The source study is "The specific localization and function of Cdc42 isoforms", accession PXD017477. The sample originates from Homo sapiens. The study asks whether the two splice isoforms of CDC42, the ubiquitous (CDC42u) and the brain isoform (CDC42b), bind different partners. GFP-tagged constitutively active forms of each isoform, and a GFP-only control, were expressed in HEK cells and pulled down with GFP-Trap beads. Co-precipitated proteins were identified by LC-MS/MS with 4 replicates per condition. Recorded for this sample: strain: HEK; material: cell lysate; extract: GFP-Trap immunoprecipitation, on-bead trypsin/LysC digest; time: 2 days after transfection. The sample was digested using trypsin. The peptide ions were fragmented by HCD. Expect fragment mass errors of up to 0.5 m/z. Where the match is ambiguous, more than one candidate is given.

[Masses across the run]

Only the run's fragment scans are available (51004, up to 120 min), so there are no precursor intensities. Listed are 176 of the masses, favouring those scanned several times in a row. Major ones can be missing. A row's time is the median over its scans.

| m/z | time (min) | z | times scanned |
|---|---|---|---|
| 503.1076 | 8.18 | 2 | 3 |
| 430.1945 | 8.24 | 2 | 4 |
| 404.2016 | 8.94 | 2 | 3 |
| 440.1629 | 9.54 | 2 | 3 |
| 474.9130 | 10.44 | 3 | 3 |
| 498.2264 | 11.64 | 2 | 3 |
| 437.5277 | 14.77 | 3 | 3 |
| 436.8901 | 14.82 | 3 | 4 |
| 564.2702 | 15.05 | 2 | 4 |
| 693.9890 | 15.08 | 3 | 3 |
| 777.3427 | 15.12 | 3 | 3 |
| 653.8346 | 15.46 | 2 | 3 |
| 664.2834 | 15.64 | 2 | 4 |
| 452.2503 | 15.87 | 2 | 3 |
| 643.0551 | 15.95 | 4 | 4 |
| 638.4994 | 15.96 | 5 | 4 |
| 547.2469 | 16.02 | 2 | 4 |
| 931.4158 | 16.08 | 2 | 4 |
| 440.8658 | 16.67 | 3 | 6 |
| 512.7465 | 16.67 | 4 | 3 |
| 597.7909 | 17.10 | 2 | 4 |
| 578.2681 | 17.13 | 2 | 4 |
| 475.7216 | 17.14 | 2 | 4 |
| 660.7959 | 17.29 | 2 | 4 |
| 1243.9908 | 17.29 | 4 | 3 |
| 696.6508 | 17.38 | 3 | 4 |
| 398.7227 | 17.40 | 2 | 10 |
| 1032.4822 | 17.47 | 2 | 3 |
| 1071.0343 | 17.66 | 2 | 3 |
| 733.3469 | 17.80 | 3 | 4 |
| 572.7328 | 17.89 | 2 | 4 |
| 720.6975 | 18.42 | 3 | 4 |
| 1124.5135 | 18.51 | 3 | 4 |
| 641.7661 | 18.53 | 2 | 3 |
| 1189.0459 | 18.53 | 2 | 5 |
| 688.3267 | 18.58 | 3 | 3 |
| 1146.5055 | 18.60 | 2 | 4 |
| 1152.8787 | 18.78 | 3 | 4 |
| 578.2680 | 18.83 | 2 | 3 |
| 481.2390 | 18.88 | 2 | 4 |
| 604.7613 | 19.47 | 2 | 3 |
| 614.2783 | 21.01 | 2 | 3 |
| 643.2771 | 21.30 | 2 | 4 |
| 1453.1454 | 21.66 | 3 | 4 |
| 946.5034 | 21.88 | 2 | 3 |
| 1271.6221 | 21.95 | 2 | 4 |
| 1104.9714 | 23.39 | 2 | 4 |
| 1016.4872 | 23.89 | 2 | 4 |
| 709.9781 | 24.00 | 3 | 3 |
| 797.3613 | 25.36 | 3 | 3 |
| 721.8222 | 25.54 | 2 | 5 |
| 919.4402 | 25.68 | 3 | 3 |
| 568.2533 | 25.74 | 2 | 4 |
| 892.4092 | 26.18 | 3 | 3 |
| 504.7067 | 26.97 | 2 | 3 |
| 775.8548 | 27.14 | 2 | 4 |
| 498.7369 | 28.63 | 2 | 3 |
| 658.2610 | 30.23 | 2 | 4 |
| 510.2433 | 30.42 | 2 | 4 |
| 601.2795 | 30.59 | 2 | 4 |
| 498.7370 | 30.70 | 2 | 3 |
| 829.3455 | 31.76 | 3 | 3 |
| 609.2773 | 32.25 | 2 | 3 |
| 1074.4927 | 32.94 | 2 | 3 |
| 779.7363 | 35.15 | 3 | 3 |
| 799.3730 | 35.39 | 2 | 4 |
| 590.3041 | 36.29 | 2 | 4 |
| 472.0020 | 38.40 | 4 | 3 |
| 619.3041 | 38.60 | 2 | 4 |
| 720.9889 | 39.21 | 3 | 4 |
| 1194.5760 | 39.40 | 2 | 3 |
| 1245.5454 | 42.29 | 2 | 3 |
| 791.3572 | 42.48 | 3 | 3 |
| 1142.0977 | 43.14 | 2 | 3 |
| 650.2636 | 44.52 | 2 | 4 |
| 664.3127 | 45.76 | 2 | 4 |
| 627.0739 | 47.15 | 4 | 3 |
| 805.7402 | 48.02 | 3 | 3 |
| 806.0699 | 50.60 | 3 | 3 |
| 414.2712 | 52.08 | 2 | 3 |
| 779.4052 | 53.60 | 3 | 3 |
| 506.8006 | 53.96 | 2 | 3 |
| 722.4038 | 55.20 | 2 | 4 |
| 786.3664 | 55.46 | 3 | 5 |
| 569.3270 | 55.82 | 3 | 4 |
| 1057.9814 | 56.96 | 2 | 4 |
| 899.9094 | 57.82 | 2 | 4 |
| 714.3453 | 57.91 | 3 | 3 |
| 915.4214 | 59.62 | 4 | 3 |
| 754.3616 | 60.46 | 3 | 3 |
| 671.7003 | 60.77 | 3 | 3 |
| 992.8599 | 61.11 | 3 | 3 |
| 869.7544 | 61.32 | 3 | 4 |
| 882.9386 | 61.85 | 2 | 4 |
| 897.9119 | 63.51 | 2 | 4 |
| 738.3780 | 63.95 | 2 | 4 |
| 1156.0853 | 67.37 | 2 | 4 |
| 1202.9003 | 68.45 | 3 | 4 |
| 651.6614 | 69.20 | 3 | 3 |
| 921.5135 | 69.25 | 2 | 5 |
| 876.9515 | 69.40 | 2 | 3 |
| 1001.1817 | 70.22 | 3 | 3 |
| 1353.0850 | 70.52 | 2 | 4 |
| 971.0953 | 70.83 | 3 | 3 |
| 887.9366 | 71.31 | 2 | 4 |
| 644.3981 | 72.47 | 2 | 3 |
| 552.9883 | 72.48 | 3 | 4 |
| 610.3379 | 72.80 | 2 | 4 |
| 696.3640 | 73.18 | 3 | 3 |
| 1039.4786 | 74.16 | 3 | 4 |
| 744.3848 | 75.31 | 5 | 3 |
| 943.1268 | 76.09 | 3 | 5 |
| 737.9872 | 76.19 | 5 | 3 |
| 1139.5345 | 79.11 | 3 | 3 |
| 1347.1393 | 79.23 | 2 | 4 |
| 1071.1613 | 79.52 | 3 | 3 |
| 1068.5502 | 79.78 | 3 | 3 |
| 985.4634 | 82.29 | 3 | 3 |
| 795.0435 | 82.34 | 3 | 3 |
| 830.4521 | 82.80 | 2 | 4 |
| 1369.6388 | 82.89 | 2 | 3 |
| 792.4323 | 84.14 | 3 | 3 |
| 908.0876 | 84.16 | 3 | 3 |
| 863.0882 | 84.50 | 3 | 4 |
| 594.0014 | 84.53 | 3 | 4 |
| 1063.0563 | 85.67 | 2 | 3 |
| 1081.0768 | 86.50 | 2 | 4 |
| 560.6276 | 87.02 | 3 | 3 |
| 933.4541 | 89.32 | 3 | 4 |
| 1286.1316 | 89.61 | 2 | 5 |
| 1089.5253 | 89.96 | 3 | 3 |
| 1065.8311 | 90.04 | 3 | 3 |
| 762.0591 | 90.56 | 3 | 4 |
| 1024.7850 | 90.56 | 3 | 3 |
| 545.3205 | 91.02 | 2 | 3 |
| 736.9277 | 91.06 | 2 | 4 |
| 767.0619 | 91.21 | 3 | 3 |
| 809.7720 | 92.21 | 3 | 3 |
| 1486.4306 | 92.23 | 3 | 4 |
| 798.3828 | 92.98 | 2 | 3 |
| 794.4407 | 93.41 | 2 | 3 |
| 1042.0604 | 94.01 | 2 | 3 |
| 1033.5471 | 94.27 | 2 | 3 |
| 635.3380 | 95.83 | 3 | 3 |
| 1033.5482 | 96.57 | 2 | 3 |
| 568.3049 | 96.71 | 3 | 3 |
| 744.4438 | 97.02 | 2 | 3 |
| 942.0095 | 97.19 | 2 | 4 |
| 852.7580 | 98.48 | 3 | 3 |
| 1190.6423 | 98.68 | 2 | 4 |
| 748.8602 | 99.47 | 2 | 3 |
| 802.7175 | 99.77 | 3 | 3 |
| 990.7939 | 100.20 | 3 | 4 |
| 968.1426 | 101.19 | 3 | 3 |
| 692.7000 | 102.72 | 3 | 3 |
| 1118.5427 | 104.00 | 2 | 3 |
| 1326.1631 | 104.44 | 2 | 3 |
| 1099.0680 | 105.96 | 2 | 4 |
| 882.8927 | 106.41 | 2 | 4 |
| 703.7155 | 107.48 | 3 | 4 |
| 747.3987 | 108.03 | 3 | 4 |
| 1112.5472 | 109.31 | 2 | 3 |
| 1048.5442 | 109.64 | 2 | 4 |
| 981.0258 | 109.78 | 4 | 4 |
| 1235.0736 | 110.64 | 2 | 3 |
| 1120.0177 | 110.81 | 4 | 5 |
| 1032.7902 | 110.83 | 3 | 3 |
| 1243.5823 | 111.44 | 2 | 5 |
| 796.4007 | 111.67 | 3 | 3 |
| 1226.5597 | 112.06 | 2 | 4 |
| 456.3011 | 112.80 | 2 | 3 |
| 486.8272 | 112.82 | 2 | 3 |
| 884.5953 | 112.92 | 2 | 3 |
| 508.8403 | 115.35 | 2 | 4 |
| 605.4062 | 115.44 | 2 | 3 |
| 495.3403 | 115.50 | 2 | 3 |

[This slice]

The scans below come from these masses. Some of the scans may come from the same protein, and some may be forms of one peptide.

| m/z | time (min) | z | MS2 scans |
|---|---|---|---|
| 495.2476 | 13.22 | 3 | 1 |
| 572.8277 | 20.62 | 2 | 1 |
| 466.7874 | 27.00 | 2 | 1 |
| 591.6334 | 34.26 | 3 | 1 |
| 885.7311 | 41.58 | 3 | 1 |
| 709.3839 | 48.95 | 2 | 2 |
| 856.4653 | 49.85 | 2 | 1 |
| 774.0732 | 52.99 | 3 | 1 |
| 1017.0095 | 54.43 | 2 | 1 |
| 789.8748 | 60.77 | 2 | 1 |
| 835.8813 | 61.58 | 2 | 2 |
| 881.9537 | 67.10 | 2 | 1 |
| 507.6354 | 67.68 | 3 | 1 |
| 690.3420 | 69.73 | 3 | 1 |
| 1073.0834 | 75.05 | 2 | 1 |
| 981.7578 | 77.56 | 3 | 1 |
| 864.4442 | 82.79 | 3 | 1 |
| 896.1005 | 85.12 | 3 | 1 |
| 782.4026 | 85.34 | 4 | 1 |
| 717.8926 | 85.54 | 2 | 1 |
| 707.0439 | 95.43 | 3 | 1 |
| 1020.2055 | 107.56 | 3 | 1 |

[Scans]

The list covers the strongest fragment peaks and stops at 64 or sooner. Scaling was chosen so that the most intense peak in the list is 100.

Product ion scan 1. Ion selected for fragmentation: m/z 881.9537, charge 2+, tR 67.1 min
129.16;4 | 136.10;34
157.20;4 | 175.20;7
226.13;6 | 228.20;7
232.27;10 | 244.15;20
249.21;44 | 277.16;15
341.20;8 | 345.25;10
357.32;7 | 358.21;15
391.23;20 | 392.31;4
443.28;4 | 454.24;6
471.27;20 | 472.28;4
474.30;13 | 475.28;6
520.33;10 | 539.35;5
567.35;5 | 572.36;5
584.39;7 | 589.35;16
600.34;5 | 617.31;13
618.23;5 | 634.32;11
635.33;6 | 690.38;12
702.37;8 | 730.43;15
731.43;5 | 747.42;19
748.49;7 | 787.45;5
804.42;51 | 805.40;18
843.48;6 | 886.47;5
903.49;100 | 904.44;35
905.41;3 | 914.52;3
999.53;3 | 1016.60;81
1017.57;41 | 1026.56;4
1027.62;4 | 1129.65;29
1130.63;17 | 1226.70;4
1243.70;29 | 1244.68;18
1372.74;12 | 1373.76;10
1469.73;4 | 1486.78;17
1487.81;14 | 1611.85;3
Fragment annotation: y1 +R at 175.20, y2 +G at 232.27, y3 +L at 345.25, y4 +E at 474.30, y5 +D at 589.35, y6 +T at 690.38, y7 +N at 804.42, y8 +V at 903.49, y9 +I at 1016.60, y10 +L at 1129.65, y11 +N at 1243.70, y12 +E at 1372.74, y13 +N at 1486.78, b2 +YI at 277.16, b3 +N at 391.23, b4 +E at 520.33, b5 +N at 634.32, b6 +L at 747.42, y1-H2O at 157.20, y5-NH3 at 572.36, y7-NH3 at 787.45, y8-NH3 at 886.47, y8-H2O^2+ at 443.28, y9-NH3 at 999.53, y11-NH3 at 1226.70, y13-NH3 at 1469.73, b5-NH3 at 617.31, b6-NH3 at 730.43, b7-NH3 at 843.48, a2 at 249.21, b3 isotope at 392.31, b5-NH3 isotope at 618.23, b5 isotope at 635.33, b6-NH3 isotope at 731.43, b6 isotope at 748.49, y7 isotope at 805.40, y8 isotope at 904.44, y9 isotope at 1017.57, y10 isotope at 1130.63, y11 isotope at 1244.68, y12 isotope at 1373.76, y13 isotope at 1487.81
ID: YINENLIVNTDELGR (confidence 99%)
Protein: T-complex protein 1 subunit alpha (TCP1, P17987)

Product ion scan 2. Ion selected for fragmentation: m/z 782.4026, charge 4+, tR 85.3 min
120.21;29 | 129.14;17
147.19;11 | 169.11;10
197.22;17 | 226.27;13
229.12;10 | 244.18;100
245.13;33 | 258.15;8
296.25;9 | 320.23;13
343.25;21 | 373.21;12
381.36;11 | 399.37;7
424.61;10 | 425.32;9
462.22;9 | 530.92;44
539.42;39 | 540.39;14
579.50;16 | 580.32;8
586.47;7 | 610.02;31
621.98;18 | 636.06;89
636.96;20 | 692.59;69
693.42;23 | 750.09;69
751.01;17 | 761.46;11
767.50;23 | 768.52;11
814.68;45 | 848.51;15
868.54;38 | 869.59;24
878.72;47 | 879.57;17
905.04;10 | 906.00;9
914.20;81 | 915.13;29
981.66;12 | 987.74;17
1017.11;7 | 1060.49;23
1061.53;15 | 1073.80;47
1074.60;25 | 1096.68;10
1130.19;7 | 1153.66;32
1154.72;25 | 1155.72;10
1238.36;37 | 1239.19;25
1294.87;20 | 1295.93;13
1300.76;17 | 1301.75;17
Fragment annotation: y1 +K at 147.19, y2 +P at 244.18, y3 +V at 343.25, y5 +PV at 539.42, y7 +DL at 767.50, y8 +T at 868.54, y9 +L at 981.66, y10 +D at 1096.68, y11 +G at 1153.66, y12 +F at 1300.76, b4 at 399.37, b8 at 761.46, b8^2+ at 381.36, b9 +S at 848.51, b11 +PD at 1060.49, b11^2+ at 530.92, b12^2+ +P at 579.50, b13^2+ +L at 636.06, b14^2+ +L at 692.59, b15^2+ +D at 750.09, b16^2+ +E at 814.68, b17^2+ +Q at 878.72, b18^2+ +A at 914.20, b18^3+ at 610.02, b19^2+ +F at 987.74, b21^2+ +GD at 1073.80, b22^2+ +L at 1130.19, b24^2+ +TD at 1238.36, b25^2+ +L at 1294.87, y2-H2O at 226.27, b18-H2O^2+ at 905.04, a1 or y1-H2O at 129.14, immonium F at 120.21, y5 isotope at 540.39, y7 isotope at 768.52, y8 isotope at 869.59, b11 isotope at 1061.53, y11 isotope at 1154.72, y12 isotope at 1301.75
ID: RNGAAGPHSPDPLLDEQAFGDLTDLPVVPK (confidence 99%)
Protein: Cdc42 effector protein 4 (CDC42EP4, Q9H3Q1)

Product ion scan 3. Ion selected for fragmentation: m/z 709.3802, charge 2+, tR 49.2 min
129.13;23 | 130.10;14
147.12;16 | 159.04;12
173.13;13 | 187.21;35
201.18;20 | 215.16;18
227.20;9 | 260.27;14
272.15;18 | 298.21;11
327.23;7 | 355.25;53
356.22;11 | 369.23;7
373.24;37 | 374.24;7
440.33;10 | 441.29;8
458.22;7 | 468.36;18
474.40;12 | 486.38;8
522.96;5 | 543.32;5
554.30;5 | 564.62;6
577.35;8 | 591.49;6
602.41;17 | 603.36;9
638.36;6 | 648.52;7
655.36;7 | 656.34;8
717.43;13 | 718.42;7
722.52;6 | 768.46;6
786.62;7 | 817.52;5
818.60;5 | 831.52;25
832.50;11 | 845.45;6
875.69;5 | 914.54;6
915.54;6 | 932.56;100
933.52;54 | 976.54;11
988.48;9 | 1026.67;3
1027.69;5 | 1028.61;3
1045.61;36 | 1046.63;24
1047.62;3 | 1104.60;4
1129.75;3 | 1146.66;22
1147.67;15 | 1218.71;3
Fragment annotation: y1 +K at 147.12, y2 +L at 260.27, y4 +TI at 474.40, y6 +GA at 602.41, y7 +D at 717.43, y8 +N at 831.52, y9 +T at 932.56, y10 +I at 1045.61, y11 +T at 1146.66, b2 +GD at 173.13, b3 +V at 272.15, b5 +TI at 486.38, y1-H2O at 129.13, y9-H2O at 914.54, y10-H2O at 1027.69, y11-NH3 at 1129.75, b5-H2O at 468.36, a5 at 458.22, a9 at 845.45, b4-H2O or y3-H2O at 355.25, b4 or y3 at 373.24, y6 isotope at 603.36, y7 isotope at 718.42, y8 isotope at 832.50, y9 isotope at 933.52, y10 isotope at 1046.63, y11 isotope at 1147.67
ID: GDVTITNDGATILK (confidence 99%)
Protein: T-complex protein 1 subunit alpha (TCP1, P17987) (or a close relative)

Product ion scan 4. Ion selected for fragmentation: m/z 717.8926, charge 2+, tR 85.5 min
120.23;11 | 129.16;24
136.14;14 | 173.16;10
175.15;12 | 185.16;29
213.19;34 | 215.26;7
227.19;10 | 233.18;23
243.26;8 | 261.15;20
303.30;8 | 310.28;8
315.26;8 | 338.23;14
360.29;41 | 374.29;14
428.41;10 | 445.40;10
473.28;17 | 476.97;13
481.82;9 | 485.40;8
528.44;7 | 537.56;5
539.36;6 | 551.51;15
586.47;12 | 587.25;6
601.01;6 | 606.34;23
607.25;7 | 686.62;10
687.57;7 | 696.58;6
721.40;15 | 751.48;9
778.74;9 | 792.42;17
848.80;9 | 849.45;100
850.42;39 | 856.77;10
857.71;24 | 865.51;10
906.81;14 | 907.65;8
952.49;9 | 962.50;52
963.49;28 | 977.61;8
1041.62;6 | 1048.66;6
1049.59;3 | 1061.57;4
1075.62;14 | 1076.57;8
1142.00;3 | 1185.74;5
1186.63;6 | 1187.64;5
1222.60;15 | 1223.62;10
Fragment annotation: y1 +R at 175.15, y6 at 606.34, y7 +D at 721.40, y8 +A at 792.42, y9 +G at 849.45, y10 +L at 962.50, y10^2+ at 481.82, y11 +L at 1075.62, y12 +F at 1222.60, b2 +VL at 213.19, b3 +F at 360.29, b4 +L at 473.28, b5 +L at 586.47, b7-H2O at 696.58, a2 at 185.16, a4 at 445.40, immonium F at 120.23, y6 isotope at 607.25, y9 isotope at 850.42, y10 isotope at 963.49, y11 isotope at 1076.57, y12 isotope at 1223.62
ID: VLFLLGADGGCITR (confidence 90%)
Protein: NADH-ubiquinone oxidoreductase 75 kDa subunit, mitochondrial (NDUFS1, P28331)

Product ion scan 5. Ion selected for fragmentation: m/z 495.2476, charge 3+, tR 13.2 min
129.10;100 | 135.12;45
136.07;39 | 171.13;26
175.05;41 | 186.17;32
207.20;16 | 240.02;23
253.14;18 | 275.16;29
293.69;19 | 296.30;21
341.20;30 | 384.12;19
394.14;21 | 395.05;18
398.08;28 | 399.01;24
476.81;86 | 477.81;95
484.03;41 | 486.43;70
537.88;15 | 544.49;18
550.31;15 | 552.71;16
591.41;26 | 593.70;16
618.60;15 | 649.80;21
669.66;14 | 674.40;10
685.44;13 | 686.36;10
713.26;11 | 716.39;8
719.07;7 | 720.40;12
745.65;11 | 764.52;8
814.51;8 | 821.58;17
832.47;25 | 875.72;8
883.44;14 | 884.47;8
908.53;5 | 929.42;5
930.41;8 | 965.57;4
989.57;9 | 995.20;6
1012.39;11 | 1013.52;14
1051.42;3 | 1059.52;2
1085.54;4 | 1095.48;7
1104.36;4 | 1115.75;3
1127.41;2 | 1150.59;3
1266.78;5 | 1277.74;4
Fragment annotation: y3 +HGK at 341.20, y3^2+ at 171.13, y5 +IH at 591.41, y5^2+ at 296.30, y6 +E at 720.40, y7 +Y at 883.44, y8 +E at 1012.39, y11^2+ +GTK at 649.80, b7 at 764.52, b12^2+ at 669.66, y1-H2O at 129.10, b2 or y2-H2O at 186.17, y7 isotope at 884.47
ID: GQGTKEYEIHHGK (confidence 99%)
Protein: DnaJ homolog subfamily C member 10 (DNAJC10, Q8IXB1)

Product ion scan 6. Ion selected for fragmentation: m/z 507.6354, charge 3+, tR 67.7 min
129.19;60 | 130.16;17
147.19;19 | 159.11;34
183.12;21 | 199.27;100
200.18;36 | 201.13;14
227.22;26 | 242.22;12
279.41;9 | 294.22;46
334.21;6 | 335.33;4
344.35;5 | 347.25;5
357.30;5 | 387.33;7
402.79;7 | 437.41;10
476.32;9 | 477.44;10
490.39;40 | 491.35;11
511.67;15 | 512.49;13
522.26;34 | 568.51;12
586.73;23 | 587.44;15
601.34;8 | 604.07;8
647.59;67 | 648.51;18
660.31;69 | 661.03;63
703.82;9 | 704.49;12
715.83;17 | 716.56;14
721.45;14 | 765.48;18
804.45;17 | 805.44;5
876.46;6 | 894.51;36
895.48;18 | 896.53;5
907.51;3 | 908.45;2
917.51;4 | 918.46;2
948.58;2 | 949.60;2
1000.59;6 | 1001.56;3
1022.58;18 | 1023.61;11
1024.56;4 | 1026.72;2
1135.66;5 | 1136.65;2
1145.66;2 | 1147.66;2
Fragment annotation: none made
ID: unidentified

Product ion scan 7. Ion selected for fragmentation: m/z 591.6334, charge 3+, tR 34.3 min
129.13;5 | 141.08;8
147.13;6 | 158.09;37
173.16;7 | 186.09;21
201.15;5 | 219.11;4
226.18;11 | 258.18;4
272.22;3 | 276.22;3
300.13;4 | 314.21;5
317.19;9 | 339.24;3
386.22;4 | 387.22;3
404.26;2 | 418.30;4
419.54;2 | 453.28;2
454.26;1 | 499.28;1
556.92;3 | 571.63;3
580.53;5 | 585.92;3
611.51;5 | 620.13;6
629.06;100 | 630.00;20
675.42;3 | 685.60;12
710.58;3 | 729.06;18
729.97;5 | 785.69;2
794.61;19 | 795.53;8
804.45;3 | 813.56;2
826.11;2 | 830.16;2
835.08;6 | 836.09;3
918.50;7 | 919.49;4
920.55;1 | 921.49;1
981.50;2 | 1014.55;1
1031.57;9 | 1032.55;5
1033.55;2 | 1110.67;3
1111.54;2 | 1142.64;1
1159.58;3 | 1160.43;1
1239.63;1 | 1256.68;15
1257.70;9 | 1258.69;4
Fragment annotation: y1 +K at 147.13, y2 +E at 276.22, y4 +AA at 418.30, y6 +KE at 675.42, y7 +E at 804.45, y8 +N at 918.50, y9 +L at 1031.57, y10 +Q at 1159.58, y10^2+ at 580.53, y11 +P at 1256.68, y11^2+ at 629.06, y12^2+ +L at 685.60, y13^2+ +S at 729.06, y14^2+ +M at 794.61, b2 +NA at 186.09, b3 +M at 317.19, y1-H2O at 129.13, y2-H2O at 258.18, b3-NH3 at 300.13, b4-H2O at 386.22, a2 at 158.09, y8 isotope at 919.49, y9 isotope at 1032.55, y10 isotope at 1160.43, y11 isotope at 1257.70
ID: NAMSLPQLNEKEAAEK (confidence 99%)
Protein: Cdc42 effector protein 4 (CDC42EP4, Q9H3Q1)

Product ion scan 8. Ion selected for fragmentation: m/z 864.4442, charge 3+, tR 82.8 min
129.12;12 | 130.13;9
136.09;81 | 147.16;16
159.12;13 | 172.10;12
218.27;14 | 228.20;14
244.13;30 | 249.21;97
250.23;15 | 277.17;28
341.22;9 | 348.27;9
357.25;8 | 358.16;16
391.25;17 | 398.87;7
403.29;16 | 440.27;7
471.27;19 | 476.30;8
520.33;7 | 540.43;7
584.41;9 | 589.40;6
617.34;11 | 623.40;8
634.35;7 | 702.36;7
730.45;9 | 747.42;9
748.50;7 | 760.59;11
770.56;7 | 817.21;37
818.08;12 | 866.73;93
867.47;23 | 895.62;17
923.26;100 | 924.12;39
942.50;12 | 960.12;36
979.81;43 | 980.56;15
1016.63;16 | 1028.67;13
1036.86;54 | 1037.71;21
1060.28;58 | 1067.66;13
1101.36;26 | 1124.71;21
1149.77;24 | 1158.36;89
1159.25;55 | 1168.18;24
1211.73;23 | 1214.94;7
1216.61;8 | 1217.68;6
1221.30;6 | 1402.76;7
Compared with scan 1, the neutral mass is about 828.42 Da heavier. Shared peaks include that scan's b2, b3, b4, b5 and b6. Moved by the same mass: that scan's y2 to 1060.28 (y10 here).
Fragment annotation: y1 +K at 147.16, y2 +A at 218.27, y4 +NA at 403.29, y10 at 1060.28, y15^2+ at 817.21, y16^2+ +V at 866.73, y17^2+ +I at 923.26, y18^2+ +L at 979.81, y19^2+ +N at 1036.86, y20^2+ +E at 1101.36, y21^2+ +N at 1158.36, y22^2+ +I at 1214.94, b2 +YI at 277.17, b3 +N at 391.25, b4 +E at 520.33, b5 +N at 634.35, b6 +L at 747.42, y1-H2O at 129.12, b5-NH3 at 617.34, b8-NH3 at 942.50, a2 at 249.21, immonium Y at 136.09
ID: YINENLIVNTDELGRDCLINAAK (confidence 90%)
Protein: T-complex protein 1 subunit alpha (TCP1, P17987)

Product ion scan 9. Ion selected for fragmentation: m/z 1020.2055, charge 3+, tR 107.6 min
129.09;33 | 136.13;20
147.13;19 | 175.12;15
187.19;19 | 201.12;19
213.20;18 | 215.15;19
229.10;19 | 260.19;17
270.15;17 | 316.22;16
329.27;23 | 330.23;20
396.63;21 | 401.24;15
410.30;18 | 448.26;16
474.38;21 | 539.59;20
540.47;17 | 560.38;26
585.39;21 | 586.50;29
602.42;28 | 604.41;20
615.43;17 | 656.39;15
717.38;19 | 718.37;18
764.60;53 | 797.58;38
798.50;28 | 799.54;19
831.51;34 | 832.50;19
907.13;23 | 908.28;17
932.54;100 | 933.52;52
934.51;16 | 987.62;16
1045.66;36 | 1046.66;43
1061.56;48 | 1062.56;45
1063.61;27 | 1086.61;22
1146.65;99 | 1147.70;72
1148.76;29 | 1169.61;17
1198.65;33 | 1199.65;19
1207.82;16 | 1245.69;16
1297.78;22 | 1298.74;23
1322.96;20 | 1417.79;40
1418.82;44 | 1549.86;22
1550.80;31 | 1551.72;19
Fragment annotation: y1 +K at 147.13, y2 +L at 260.19, y3^2+ +I at 187.19, y4 +T at 474.38, y6 +GA at 602.42, y7 +D at 717.38, y8 +N at 831.51, y9 +T at 932.54, y10 +I at 1045.66, y11 +T at 1146.65, y12 +V at 1245.69, y14 +GD at 1417.79, b2 +SS at 175.12, b12 at 1198.65, b13 +V at 1297.78, b15^2+ +DD at 764.60, b18^2+ +IGD at 907.13, y1-H2O at 129.09, y6-NH3 at 585.39, b3-H2O at 270.15, y8 isotope at 832.50, y9 isotope at 933.52, y11 isotope at 1147.70, b12 isotope at 1199.65, y14 isotope at 1418.82
ID: SSLGPVGLDKMLVDDIGDVTITNDGATILK via the M+1 peak (confidence 85%)
Protein: T-complex protein 1 subunit alpha (TCP1, P17987)

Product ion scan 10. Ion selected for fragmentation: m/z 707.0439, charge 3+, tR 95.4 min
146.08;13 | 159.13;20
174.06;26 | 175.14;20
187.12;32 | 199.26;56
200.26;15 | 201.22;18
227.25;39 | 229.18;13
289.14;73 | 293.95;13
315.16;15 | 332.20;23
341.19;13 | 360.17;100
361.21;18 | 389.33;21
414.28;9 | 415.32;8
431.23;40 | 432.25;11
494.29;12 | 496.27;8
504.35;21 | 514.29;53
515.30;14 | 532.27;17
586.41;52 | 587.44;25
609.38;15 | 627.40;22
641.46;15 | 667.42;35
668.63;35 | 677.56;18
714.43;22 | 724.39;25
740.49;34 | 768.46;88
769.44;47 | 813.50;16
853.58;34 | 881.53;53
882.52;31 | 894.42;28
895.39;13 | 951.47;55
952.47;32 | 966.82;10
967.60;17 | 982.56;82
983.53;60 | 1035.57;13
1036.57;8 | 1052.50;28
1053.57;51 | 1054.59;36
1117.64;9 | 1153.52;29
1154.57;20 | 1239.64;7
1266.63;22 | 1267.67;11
Fragment annotation: y4 at 494.29, y5 +D at 609.38, y6 +D at 724.39, y8 +GI at 894.42, y9 +G at 951.47, y10 +T at 1052.50, y11 +T at 1153.52, y12 +L at 1266.63, b2 +IL at 227.25, b7 at 641.46, b8 +V at 740.49, b9 +I at 853.58, b17^2+ at 813.50, a2 at 199.26, y8 isotope at 895.39, y9 isotope at 952.47, y11 isotope at 1154.57, y12 isotope at 1267.67
ID: ILATGANVILTTGGIDDMCLK (confidence 90%)
Protein: T-complex protein 1 subunit alpha (TCP1, P17987)

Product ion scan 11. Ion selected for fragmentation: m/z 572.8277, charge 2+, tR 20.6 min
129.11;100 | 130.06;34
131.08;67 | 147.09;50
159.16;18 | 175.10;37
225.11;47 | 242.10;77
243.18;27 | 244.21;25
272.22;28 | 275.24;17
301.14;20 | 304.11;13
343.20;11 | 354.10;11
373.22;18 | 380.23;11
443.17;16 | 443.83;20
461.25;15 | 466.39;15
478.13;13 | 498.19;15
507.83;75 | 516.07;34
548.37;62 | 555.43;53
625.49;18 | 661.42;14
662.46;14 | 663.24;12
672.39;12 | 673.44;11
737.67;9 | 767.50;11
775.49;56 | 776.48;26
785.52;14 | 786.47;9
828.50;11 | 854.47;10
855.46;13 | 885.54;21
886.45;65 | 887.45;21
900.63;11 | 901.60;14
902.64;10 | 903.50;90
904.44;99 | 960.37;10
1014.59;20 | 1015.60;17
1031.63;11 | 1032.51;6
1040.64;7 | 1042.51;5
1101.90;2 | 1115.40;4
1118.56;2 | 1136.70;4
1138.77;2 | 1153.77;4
Fragment annotation: y1 +K at 147.09, y2 +K at 275.24, y3 +W at 461.25, y4 +S at 548.37, y5 +I at 661.42, y6 +N at 775.49, y7 +Q at 903.50, y8 +Q at 1031.63, b2 +LQ at 242.10, y1-H2O at 129.11, y7-NH3 at 886.45, b2-NH3 at 225.11, immonium W at 159.16, y6 isotope at 776.48, y7-NH3 isotope at 887.45, y8 isotope at 1032.51
ID: LQQNISWKK (confidence 99%)
Protein: HEAT repeat-containing protein 1 (HEATR1, Q9H583)

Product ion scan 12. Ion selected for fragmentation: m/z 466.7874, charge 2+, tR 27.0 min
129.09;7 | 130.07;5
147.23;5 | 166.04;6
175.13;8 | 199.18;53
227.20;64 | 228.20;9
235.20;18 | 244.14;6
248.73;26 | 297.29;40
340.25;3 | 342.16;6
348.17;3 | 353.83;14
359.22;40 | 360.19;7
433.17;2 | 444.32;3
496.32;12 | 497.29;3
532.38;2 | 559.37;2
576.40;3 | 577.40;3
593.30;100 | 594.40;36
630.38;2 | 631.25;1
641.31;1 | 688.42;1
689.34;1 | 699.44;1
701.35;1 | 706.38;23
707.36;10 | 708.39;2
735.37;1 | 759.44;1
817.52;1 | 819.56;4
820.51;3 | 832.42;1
Fragment annotation: y1 +R at 175.13, y3 +PS at 359.22, y4 +H at 496.32, y4^2+ at 248.73, y5 +P at 593.30, y5^2+ at 297.29, y6 +L at 706.38, y6^2+ at 353.83, y7 +L at 819.56, b2 +LL at 227.20, b3 +L at 340.25, y2-H2O at 244.14, y3-NH3 at 342.16, y5-NH3 at 576.40, y6-H2O at 688.42, a2 at 199.18, y3 isotope at 360.19, y4 isotope at 497.29, y5 isotope at 594.40, y6 isotope at 707.36, y7 isotope at 820.51
ID: LLLPHPSR (confidence 99%)
Protein: Nuclear pore complex protein Nup160 (NUP160, Q12769)

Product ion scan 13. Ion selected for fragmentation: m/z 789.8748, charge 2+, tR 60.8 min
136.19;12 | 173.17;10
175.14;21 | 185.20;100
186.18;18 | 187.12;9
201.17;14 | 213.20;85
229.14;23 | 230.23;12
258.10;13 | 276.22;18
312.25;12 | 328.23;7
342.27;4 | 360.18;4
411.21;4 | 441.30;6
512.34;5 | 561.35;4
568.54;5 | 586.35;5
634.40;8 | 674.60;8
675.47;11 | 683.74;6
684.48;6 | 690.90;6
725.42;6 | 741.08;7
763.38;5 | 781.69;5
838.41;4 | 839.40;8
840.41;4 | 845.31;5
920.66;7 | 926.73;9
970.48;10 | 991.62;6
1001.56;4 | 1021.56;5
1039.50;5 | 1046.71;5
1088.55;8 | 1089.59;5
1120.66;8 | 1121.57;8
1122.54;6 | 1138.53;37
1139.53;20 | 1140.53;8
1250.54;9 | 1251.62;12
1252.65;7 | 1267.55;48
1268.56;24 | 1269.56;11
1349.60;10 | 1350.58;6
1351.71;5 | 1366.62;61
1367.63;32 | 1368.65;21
Fragment annotation: y1 +R at 175.14, y2 +T at 276.22, y5 +VT[-18.0106]C at 561.35, y6 +N at 675.47, y10 at 1138.53, y11 +E at 1267.55, y11^2+ at 634.40, y12 +V at 1366.62, y12^2+ at 683.74, b2 +LV at 213.20, b3 +V at 312.25, b4 +E at 441.30, y2-H2O at 258.10, y10-NH3 at 1121.57, y11-NH3 at 1250.54, y12-NH3 at 1349.60, b9-NH3 at 1001.56, a2 at 185.20, y10-NH3 isotope at 1122.54, y10 isotope at 1139.53, y11 isotope at 1268.56, y12-NH3 isotope at 1350.58, y12 isotope at 1367.63
ID: LVVECVM[+15.9949]NNVT[-18.0106]CTR (confidence 20%) or LVVECVM[+15.9949]NNVTCT[-18.0106]R (confidence 15%)
The doubt is over which residue is modified.
Protein: Fatty acid-binding protein 5 (FABP5, Q01469), if the peptide is right

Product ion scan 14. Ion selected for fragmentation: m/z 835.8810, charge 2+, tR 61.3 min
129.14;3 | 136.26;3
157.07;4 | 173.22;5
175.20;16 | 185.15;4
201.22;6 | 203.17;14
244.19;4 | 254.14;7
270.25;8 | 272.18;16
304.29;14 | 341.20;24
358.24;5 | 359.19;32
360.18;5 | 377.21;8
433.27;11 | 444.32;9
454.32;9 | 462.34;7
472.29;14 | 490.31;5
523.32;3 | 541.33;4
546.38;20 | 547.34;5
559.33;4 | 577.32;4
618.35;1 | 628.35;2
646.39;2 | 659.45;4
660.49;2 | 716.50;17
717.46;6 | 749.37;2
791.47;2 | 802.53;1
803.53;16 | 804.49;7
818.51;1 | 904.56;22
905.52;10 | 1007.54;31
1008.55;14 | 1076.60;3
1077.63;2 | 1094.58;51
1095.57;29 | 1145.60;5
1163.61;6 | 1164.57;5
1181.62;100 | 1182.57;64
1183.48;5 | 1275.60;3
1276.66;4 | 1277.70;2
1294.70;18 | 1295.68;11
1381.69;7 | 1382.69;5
Fragment annotation: y1 +R at 175.20, y2 +E at 304.29, y3 +E at 433.27, y4 +L at 546.38, y5 +I at 659.45, y6 +G at 716.50, y7 +S at 803.53, y8 +T at 904.56, y9 +C at 1007.54, y10 +S at 1094.58, y11 +S at 1181.62, y12 +L at 1294.70, y13 +S at 1381.69, b2 +DS at 203.17, b4 +SS at 377.21, b5 +L at 490.31, b6 +S at 577.32, y10-H2O at 1076.60, y11-H2O at 1163.61, y12-H2O at 1276.66, b2-H2O at 185.15, b3-H2O at 272.18, b4-H2O at 359.19, b5-H2O at 472.29, b6-H2O at 559.33, b7-H2O at 646.39, b8-H2O at 749.37, a5 at 462.34, y4 isotope at 547.34, y5 isotope at 660.49, y6 isotope at 717.46, y7 isotope at 804.49, y8 isotope at 905.52, y9 isotope at 1008.55, y10 isotope at 1095.57, y11 isotope at 1182.57, y12 isotope at 1295.68, y13 isotope at 1382.69
ID: DSSSLSSCTSGILEER (confidence 90%)
Protein: Cdc42 effector protein 4 (CDC42EP4, Q9H3Q1)

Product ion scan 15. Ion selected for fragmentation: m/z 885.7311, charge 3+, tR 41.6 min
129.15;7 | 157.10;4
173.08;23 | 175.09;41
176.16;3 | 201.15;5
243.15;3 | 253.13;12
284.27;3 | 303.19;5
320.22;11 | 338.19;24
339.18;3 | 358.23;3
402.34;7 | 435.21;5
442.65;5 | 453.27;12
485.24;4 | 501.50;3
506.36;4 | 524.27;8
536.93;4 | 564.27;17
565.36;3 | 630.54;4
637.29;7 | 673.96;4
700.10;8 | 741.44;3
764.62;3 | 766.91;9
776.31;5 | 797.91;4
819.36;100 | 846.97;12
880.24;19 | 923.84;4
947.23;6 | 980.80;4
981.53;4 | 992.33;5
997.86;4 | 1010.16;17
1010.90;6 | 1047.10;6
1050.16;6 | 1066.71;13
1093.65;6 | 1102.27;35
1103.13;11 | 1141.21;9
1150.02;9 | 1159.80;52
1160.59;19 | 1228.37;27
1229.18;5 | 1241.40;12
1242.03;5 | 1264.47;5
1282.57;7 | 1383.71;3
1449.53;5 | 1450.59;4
Fragment annotation: y1 +R at 175.09, y2 +K at 303.19, y3 +V at 402.34, y4 +V at 501.50, y19^2+ at 1150.02, y19^3+ at 766.91, b2 +GA at 129.15, b3 +N at 243.15, b4 +D at 358.23, b5^2+ +F at 253.13, y1-H2O at 157.10, a10 at 1102.27, b22^2+ or b11-H2O at 1241.40
ID: GANDFMCDEM[+15.9949]ERSLHDALCVVKR (confidence 65%) or GANDFM[+15.9949]CDEMERSLHDALCVVKR (confidence 25%)
The doubt is over which residue is modified.
Protein: T-complex protein 1 subunit alpha (TCP1, P17987)

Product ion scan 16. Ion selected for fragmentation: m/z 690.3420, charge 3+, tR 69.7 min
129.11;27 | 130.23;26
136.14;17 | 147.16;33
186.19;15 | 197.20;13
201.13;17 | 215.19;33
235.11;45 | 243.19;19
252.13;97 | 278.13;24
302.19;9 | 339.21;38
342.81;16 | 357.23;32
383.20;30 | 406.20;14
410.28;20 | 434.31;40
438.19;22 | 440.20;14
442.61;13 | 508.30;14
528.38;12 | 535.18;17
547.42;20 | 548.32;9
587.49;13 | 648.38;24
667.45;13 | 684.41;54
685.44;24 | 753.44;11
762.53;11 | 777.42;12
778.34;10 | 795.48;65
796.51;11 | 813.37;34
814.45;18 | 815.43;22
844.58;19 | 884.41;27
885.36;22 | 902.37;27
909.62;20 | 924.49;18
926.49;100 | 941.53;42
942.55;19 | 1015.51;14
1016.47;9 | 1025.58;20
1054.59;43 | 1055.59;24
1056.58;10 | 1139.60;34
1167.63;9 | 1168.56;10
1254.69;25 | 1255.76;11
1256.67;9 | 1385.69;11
Fragment annotation: y1 +K at 147.16, y2 +M at 278.13, y4 +GV at 434.31, y5 +I at 547.42, y6 +H at 684.41, y7 +E at 813.37, y8 +Q at 941.53, y9 +L at 1054.59, y10 +I at 1167.63, y11 +S at 1254.69, y16^2+ at 909.62, b2 +NH at 252.13, b3 +M at 383.20, b4 +G at 440.20, b8 at 902.37, b9 +I at 1015.51, y1-H2O at 129.11, y7-H2O at 795.48, y8-NH3 at 924.49, b2-NH3 at 235.11, b8-H2O at 884.41, b6^2+ or y6^2+ at 342.81, b9^2+ or b13^3+ at 508.30, b7 or y14^2+ at 815.43, b12 or y12 at 1385.69, y5 isotope at 548.32, y6 isotope at 685.44, y7-H2O isotope at 796.51, y7 isotope at 814.45, y8 isotope at 942.55, b9 isotope at 1016.47, y9 isotope at 1055.59, y11 isotope at 1255.76
ID: NHMGPFMSILQEHIGVMK (confidence 99%)
Protein: HEAT repeat-containing protein 1 (HEATR1, Q9H583)

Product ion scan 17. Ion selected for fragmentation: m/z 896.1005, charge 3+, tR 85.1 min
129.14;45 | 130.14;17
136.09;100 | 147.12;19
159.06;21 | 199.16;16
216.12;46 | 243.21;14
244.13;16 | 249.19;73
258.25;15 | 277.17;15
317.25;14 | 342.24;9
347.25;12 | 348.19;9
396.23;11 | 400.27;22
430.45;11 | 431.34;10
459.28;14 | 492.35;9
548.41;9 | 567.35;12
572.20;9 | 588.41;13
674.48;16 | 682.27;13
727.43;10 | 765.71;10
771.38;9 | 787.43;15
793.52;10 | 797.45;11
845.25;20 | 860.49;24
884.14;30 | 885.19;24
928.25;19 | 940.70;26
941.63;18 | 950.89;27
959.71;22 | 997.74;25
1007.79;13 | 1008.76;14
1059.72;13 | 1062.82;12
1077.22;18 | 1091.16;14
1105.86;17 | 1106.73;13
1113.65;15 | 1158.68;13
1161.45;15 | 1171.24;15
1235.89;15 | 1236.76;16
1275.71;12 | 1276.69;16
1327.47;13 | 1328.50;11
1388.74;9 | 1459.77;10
Fragment annotation: y3 +PKR at 400.27, y5 +GM at 588.41, y8 +GSQ at 860.49, y9 +V at 959.71, y12 +NCV at 1275.71, y13 +L at 1388.74, y14 +A at 1459.77, y17^2+ +SGY at 884.14, y18^2+ +I at 940.70, y20^2+ +ML at 1062.82, b2 +SQ at 216.12, b3 +M at 347.25, b2-NH3 at 199.16, b4-NH3 at 459.28, immonium Y at 136.09
ID: SQMESMLISGYALNCVVGSQGMPKR (confidence 90%)
Protein: T-complex protein 1 subunit alpha (TCP1, P17987)

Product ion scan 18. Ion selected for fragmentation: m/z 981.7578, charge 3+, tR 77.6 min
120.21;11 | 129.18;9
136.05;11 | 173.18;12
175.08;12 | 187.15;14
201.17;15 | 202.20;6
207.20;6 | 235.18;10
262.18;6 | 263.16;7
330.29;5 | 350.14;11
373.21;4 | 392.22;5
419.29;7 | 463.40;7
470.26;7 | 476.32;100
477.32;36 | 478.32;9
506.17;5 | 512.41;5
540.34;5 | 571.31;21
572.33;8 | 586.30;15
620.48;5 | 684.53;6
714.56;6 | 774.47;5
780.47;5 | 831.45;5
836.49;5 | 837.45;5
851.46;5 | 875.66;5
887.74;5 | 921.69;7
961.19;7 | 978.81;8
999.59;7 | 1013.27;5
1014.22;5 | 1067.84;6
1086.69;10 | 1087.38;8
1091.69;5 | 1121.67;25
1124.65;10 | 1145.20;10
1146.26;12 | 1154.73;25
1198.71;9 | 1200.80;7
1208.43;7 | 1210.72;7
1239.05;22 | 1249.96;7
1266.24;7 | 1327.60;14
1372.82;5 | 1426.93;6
Fragment annotation: none made
ID: no peptide assigned

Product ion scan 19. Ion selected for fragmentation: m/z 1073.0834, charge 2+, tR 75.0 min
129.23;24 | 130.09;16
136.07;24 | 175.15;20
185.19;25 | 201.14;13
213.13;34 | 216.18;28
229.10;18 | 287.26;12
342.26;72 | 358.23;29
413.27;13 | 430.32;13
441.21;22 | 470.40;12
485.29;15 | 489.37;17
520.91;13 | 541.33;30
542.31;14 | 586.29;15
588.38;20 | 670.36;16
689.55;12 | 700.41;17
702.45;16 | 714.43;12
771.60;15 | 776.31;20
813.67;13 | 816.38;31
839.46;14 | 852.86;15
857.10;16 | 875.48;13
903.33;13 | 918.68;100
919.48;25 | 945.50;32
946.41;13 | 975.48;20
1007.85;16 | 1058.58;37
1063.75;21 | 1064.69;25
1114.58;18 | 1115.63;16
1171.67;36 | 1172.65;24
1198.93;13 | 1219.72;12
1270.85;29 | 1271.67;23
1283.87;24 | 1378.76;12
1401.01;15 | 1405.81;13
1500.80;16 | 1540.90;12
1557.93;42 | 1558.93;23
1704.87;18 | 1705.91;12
Fragment annotation: y6 at 702.45, y7 +N at 816.38, y8 +E at 945.50, y9 +L at 1058.58, y10 +L at 1171.67, y10^2+ at 586.29, y11 +V at 1270.85, y12^2+ +E at 700.41, y14 +GT at 1557.93, y15 +F at 1704.87, b2 +IV at 213.13, b3 +E at 342.26, b4 +V at 441.21, b5 +F at 588.38, b8 +GTE at 875.48, y1-H2O at 129.23, y14-NH3 at 1540.90, a2 at 185.19, a4 at 413.27, y13 or b14 at 1500.80, y8 isotope at 946.41, y10 isotope at 1172.65, y11 isotope at 1271.67, y14 isotope at 1558.93, y15 isotope at 1705.91
ID: IVEVFGTEVLLENGDINRK (confidence 99%)
Protein: Dephospho-CoA kinase domain-containing protein (DCAKD, Q8WVC6)

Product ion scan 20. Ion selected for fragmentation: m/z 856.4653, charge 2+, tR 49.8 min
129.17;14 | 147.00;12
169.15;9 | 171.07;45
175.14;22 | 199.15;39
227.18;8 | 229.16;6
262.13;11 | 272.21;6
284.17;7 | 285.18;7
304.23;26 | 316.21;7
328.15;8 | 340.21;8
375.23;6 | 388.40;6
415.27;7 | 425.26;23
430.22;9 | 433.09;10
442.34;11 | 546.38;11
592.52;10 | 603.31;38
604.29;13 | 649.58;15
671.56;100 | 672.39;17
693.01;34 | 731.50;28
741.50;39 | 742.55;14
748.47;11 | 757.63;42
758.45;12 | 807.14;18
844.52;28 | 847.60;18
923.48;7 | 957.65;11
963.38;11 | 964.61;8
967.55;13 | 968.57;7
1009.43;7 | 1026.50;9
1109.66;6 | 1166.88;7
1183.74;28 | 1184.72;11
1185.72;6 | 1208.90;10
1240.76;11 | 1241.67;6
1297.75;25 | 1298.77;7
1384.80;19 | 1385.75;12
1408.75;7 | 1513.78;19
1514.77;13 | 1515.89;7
Fragment annotation: y1 +R at 175.14, y2 +E at 304.23, y3 +E at 433.09, y4 +L at 546.38, y5 +G at 603.31, y6 +K at 731.50, y7 +L at 844.52, y8 +I at 957.65, y10 +PE at 1183.74, y10^2+ at 592.52, y11 +G at 1240.76, y12 +G at 1297.75, y12^2+ at 649.58, y13 +S at 1384.80, y13^2+ at 693.01, y14 +E at 1513.78, y14^2+ at 757.63, y15^2+ +V at 807.14, b2 +VV at 199.15, b3 +E at 328.15, b11 at 1109.66, b14 +GLE at 1408.75, y14-H2O^2+ at 748.47, a2 at 171.07, p-H2O^2+ at 847.60, y5 isotope at 604.29, y10 isotope at 1184.72, y11 isotope at 1241.67, y12 isotope at 1298.77, y13 isotope at 1385.75, y14 isotope at 1514.77
ID: VVESGGPEILKGLEER (confidence 99%)
Protein: HEAT repeat-containing protein 1 (HEATR1, Q9H583)

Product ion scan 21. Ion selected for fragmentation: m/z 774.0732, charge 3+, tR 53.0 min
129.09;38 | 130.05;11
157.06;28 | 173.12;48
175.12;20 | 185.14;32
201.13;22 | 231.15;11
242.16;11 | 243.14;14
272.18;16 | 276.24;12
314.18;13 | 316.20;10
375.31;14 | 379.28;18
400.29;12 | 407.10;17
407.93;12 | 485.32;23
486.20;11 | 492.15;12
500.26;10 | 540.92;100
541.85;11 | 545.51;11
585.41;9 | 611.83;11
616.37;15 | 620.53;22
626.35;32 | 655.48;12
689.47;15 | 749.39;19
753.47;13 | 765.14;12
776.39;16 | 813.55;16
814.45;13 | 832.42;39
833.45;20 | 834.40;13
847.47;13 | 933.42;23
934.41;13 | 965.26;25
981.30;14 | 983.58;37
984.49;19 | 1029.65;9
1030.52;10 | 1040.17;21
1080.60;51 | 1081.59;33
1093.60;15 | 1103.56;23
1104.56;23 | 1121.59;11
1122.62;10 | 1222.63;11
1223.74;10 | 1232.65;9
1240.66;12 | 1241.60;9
Fragment annotation: y1 +R at 175.12, y4 +GPA at 400.29, y6 +PE at 626.35, y9 +PLF at 983.58, y10 +P at 1080.60, y10^2+ at 540.92, y18^2+ at 1040.17, b2 +IQ at 242.16, b3 +H at 379.28, b6 +QLE at 749.39, b6^2+ at 375.31, b9 +SEK at 1093.60, b10 +F at 1240.66, b10-H2O at 1222.63, b10-H2O^2+ at 611.83, y9 isotope at 984.49, y10 isotope at 1081.59, b10 isotope at 1241.60
ID: IQHQLESEKFPPLFPEGPAR (confidence 99%)
Protein: DNA polymerase epsilon catalytic subunit A (POLE, Q07864)

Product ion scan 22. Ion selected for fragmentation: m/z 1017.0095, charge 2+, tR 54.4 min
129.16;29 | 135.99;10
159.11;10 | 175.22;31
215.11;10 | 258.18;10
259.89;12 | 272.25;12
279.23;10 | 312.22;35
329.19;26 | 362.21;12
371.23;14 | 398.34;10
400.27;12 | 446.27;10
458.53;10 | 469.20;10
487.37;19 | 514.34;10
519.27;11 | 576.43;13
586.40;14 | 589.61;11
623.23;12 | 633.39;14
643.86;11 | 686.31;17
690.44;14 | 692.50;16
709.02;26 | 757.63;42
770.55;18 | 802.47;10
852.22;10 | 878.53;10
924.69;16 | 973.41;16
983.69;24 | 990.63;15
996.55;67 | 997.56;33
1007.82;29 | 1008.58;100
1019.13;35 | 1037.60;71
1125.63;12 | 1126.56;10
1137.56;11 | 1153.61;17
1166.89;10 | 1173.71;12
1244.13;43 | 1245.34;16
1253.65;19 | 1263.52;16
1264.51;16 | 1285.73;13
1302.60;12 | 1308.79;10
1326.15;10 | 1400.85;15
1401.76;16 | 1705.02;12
Fragment annotation: y1 +R at 175.22, y3 +PG at 329.19, y4 +A at 400.27, y6 +VS at 586.40, y8 +LA at 770.55, y10 +PE at 996.55, y11 +E at 1125.63, y13 +GA at 1253.65, y14 +F at 1400.85, b5 at 633.39, b9 at 1037.60, b9^2+ at 519.27, b11 +PE at 1263.52, b16 at 1705.02, y2-NH3 at 215.11, y3-NH3 at 312.22, y5 or b4-NH3 at 487.37, y10 isotope at 997.56, y11 isotope at 1126.56, b11 isotope at 1264.51, y14 isotope at 1401.76
ID: AFREEFGAEPELAVSAPGR (confidence 99%)
Protein: Galactokinase (GALK1, P51570)

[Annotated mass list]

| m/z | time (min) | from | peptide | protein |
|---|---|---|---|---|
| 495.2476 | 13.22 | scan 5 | GQGTKEYEIHHGK | DNAJC10 |
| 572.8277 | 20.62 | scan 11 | LQQNISWKK | HEATR1 |
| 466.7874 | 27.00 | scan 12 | LLLPHPSR | NUP160 |
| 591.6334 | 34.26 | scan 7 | NAMSLPQLNEKEAAEK | CDC42EP4 |
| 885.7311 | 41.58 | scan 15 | GANDFMCDEM[+15.9949]ERSLHDALCVVKR (site uncertain) | TCP1 |
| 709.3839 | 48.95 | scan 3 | GDVTITNDGATILK | TCP1 (or a close relative) |
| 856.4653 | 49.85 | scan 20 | VVESGGPEILKGLEER | HEATR1 |
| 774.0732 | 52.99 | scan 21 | IQHQLESEKFPPLFPEGPAR | POLE |
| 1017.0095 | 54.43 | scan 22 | AFREEFGAEPELAVSAPGR | GALK1 |
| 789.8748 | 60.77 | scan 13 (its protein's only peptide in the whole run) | LVVECVM[+15.9949]NNVT[-18.0106]CTR (only a guess) | FABP5, if the peptide is right (rests on one peptide) |
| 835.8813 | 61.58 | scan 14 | DSSSLSSCTSGILEER | CDC42EP4 |
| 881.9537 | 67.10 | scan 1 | YINENLIVNTDELGR | TCP1 |
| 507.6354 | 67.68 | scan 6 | unlabelled | - |
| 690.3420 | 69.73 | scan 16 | NHMGPFMSILQEHIGVMK | HEATR1 |
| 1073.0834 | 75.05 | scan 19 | IVEVFGTEVLLENGDINRK | DCAKD |
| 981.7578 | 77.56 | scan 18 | unlabelled | - |
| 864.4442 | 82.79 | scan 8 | YINENLIVNTDELGRDCLINAAK | TCP1 |
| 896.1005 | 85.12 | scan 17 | SQMESMLISGYALNCVVGSQGMPKR | TCP1 |
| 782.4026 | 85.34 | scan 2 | RNGAAGPHSPDPLLDEQAFGDLTDLPVVPK | CDC42EP4 |
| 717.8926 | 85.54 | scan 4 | VLFLLGADGGCITR | NDUFS1 |
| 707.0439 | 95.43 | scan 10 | ILATGANVILTTGGIDDMCLK | TCP1 |
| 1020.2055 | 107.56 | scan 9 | SSLGPVGLDKMLVDDIGDVTITNDGATILK via the M+1 peak | TCP1 |

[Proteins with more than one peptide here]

- Scans 1, 3, 8, 9, 10, 15 and 17: 7 peptides of T-complex protein 1 subunit alpha (TCP1, P17987). These scans cover residues 34-63, 131-153, 204-228, 278-298 and 379-401 of its 556 residues. 1 of the peptides could also come from a close relative.
- Scans 2, 7 and 14: 3 peptides of Cdc42 effector protein 4 (CDC42EP4, Q9H3Q1). These scans cover residues 115-130, 166-195 and 306-321 of its 356 residues.
- Scans 11, 16 and 20: 3 peptides of HEAT repeat-containing protein 1 (HEATR1, Q9H583). These scans cover residues 1534-1549, 1627-1635 and 1839-1856 of its 2144 residues.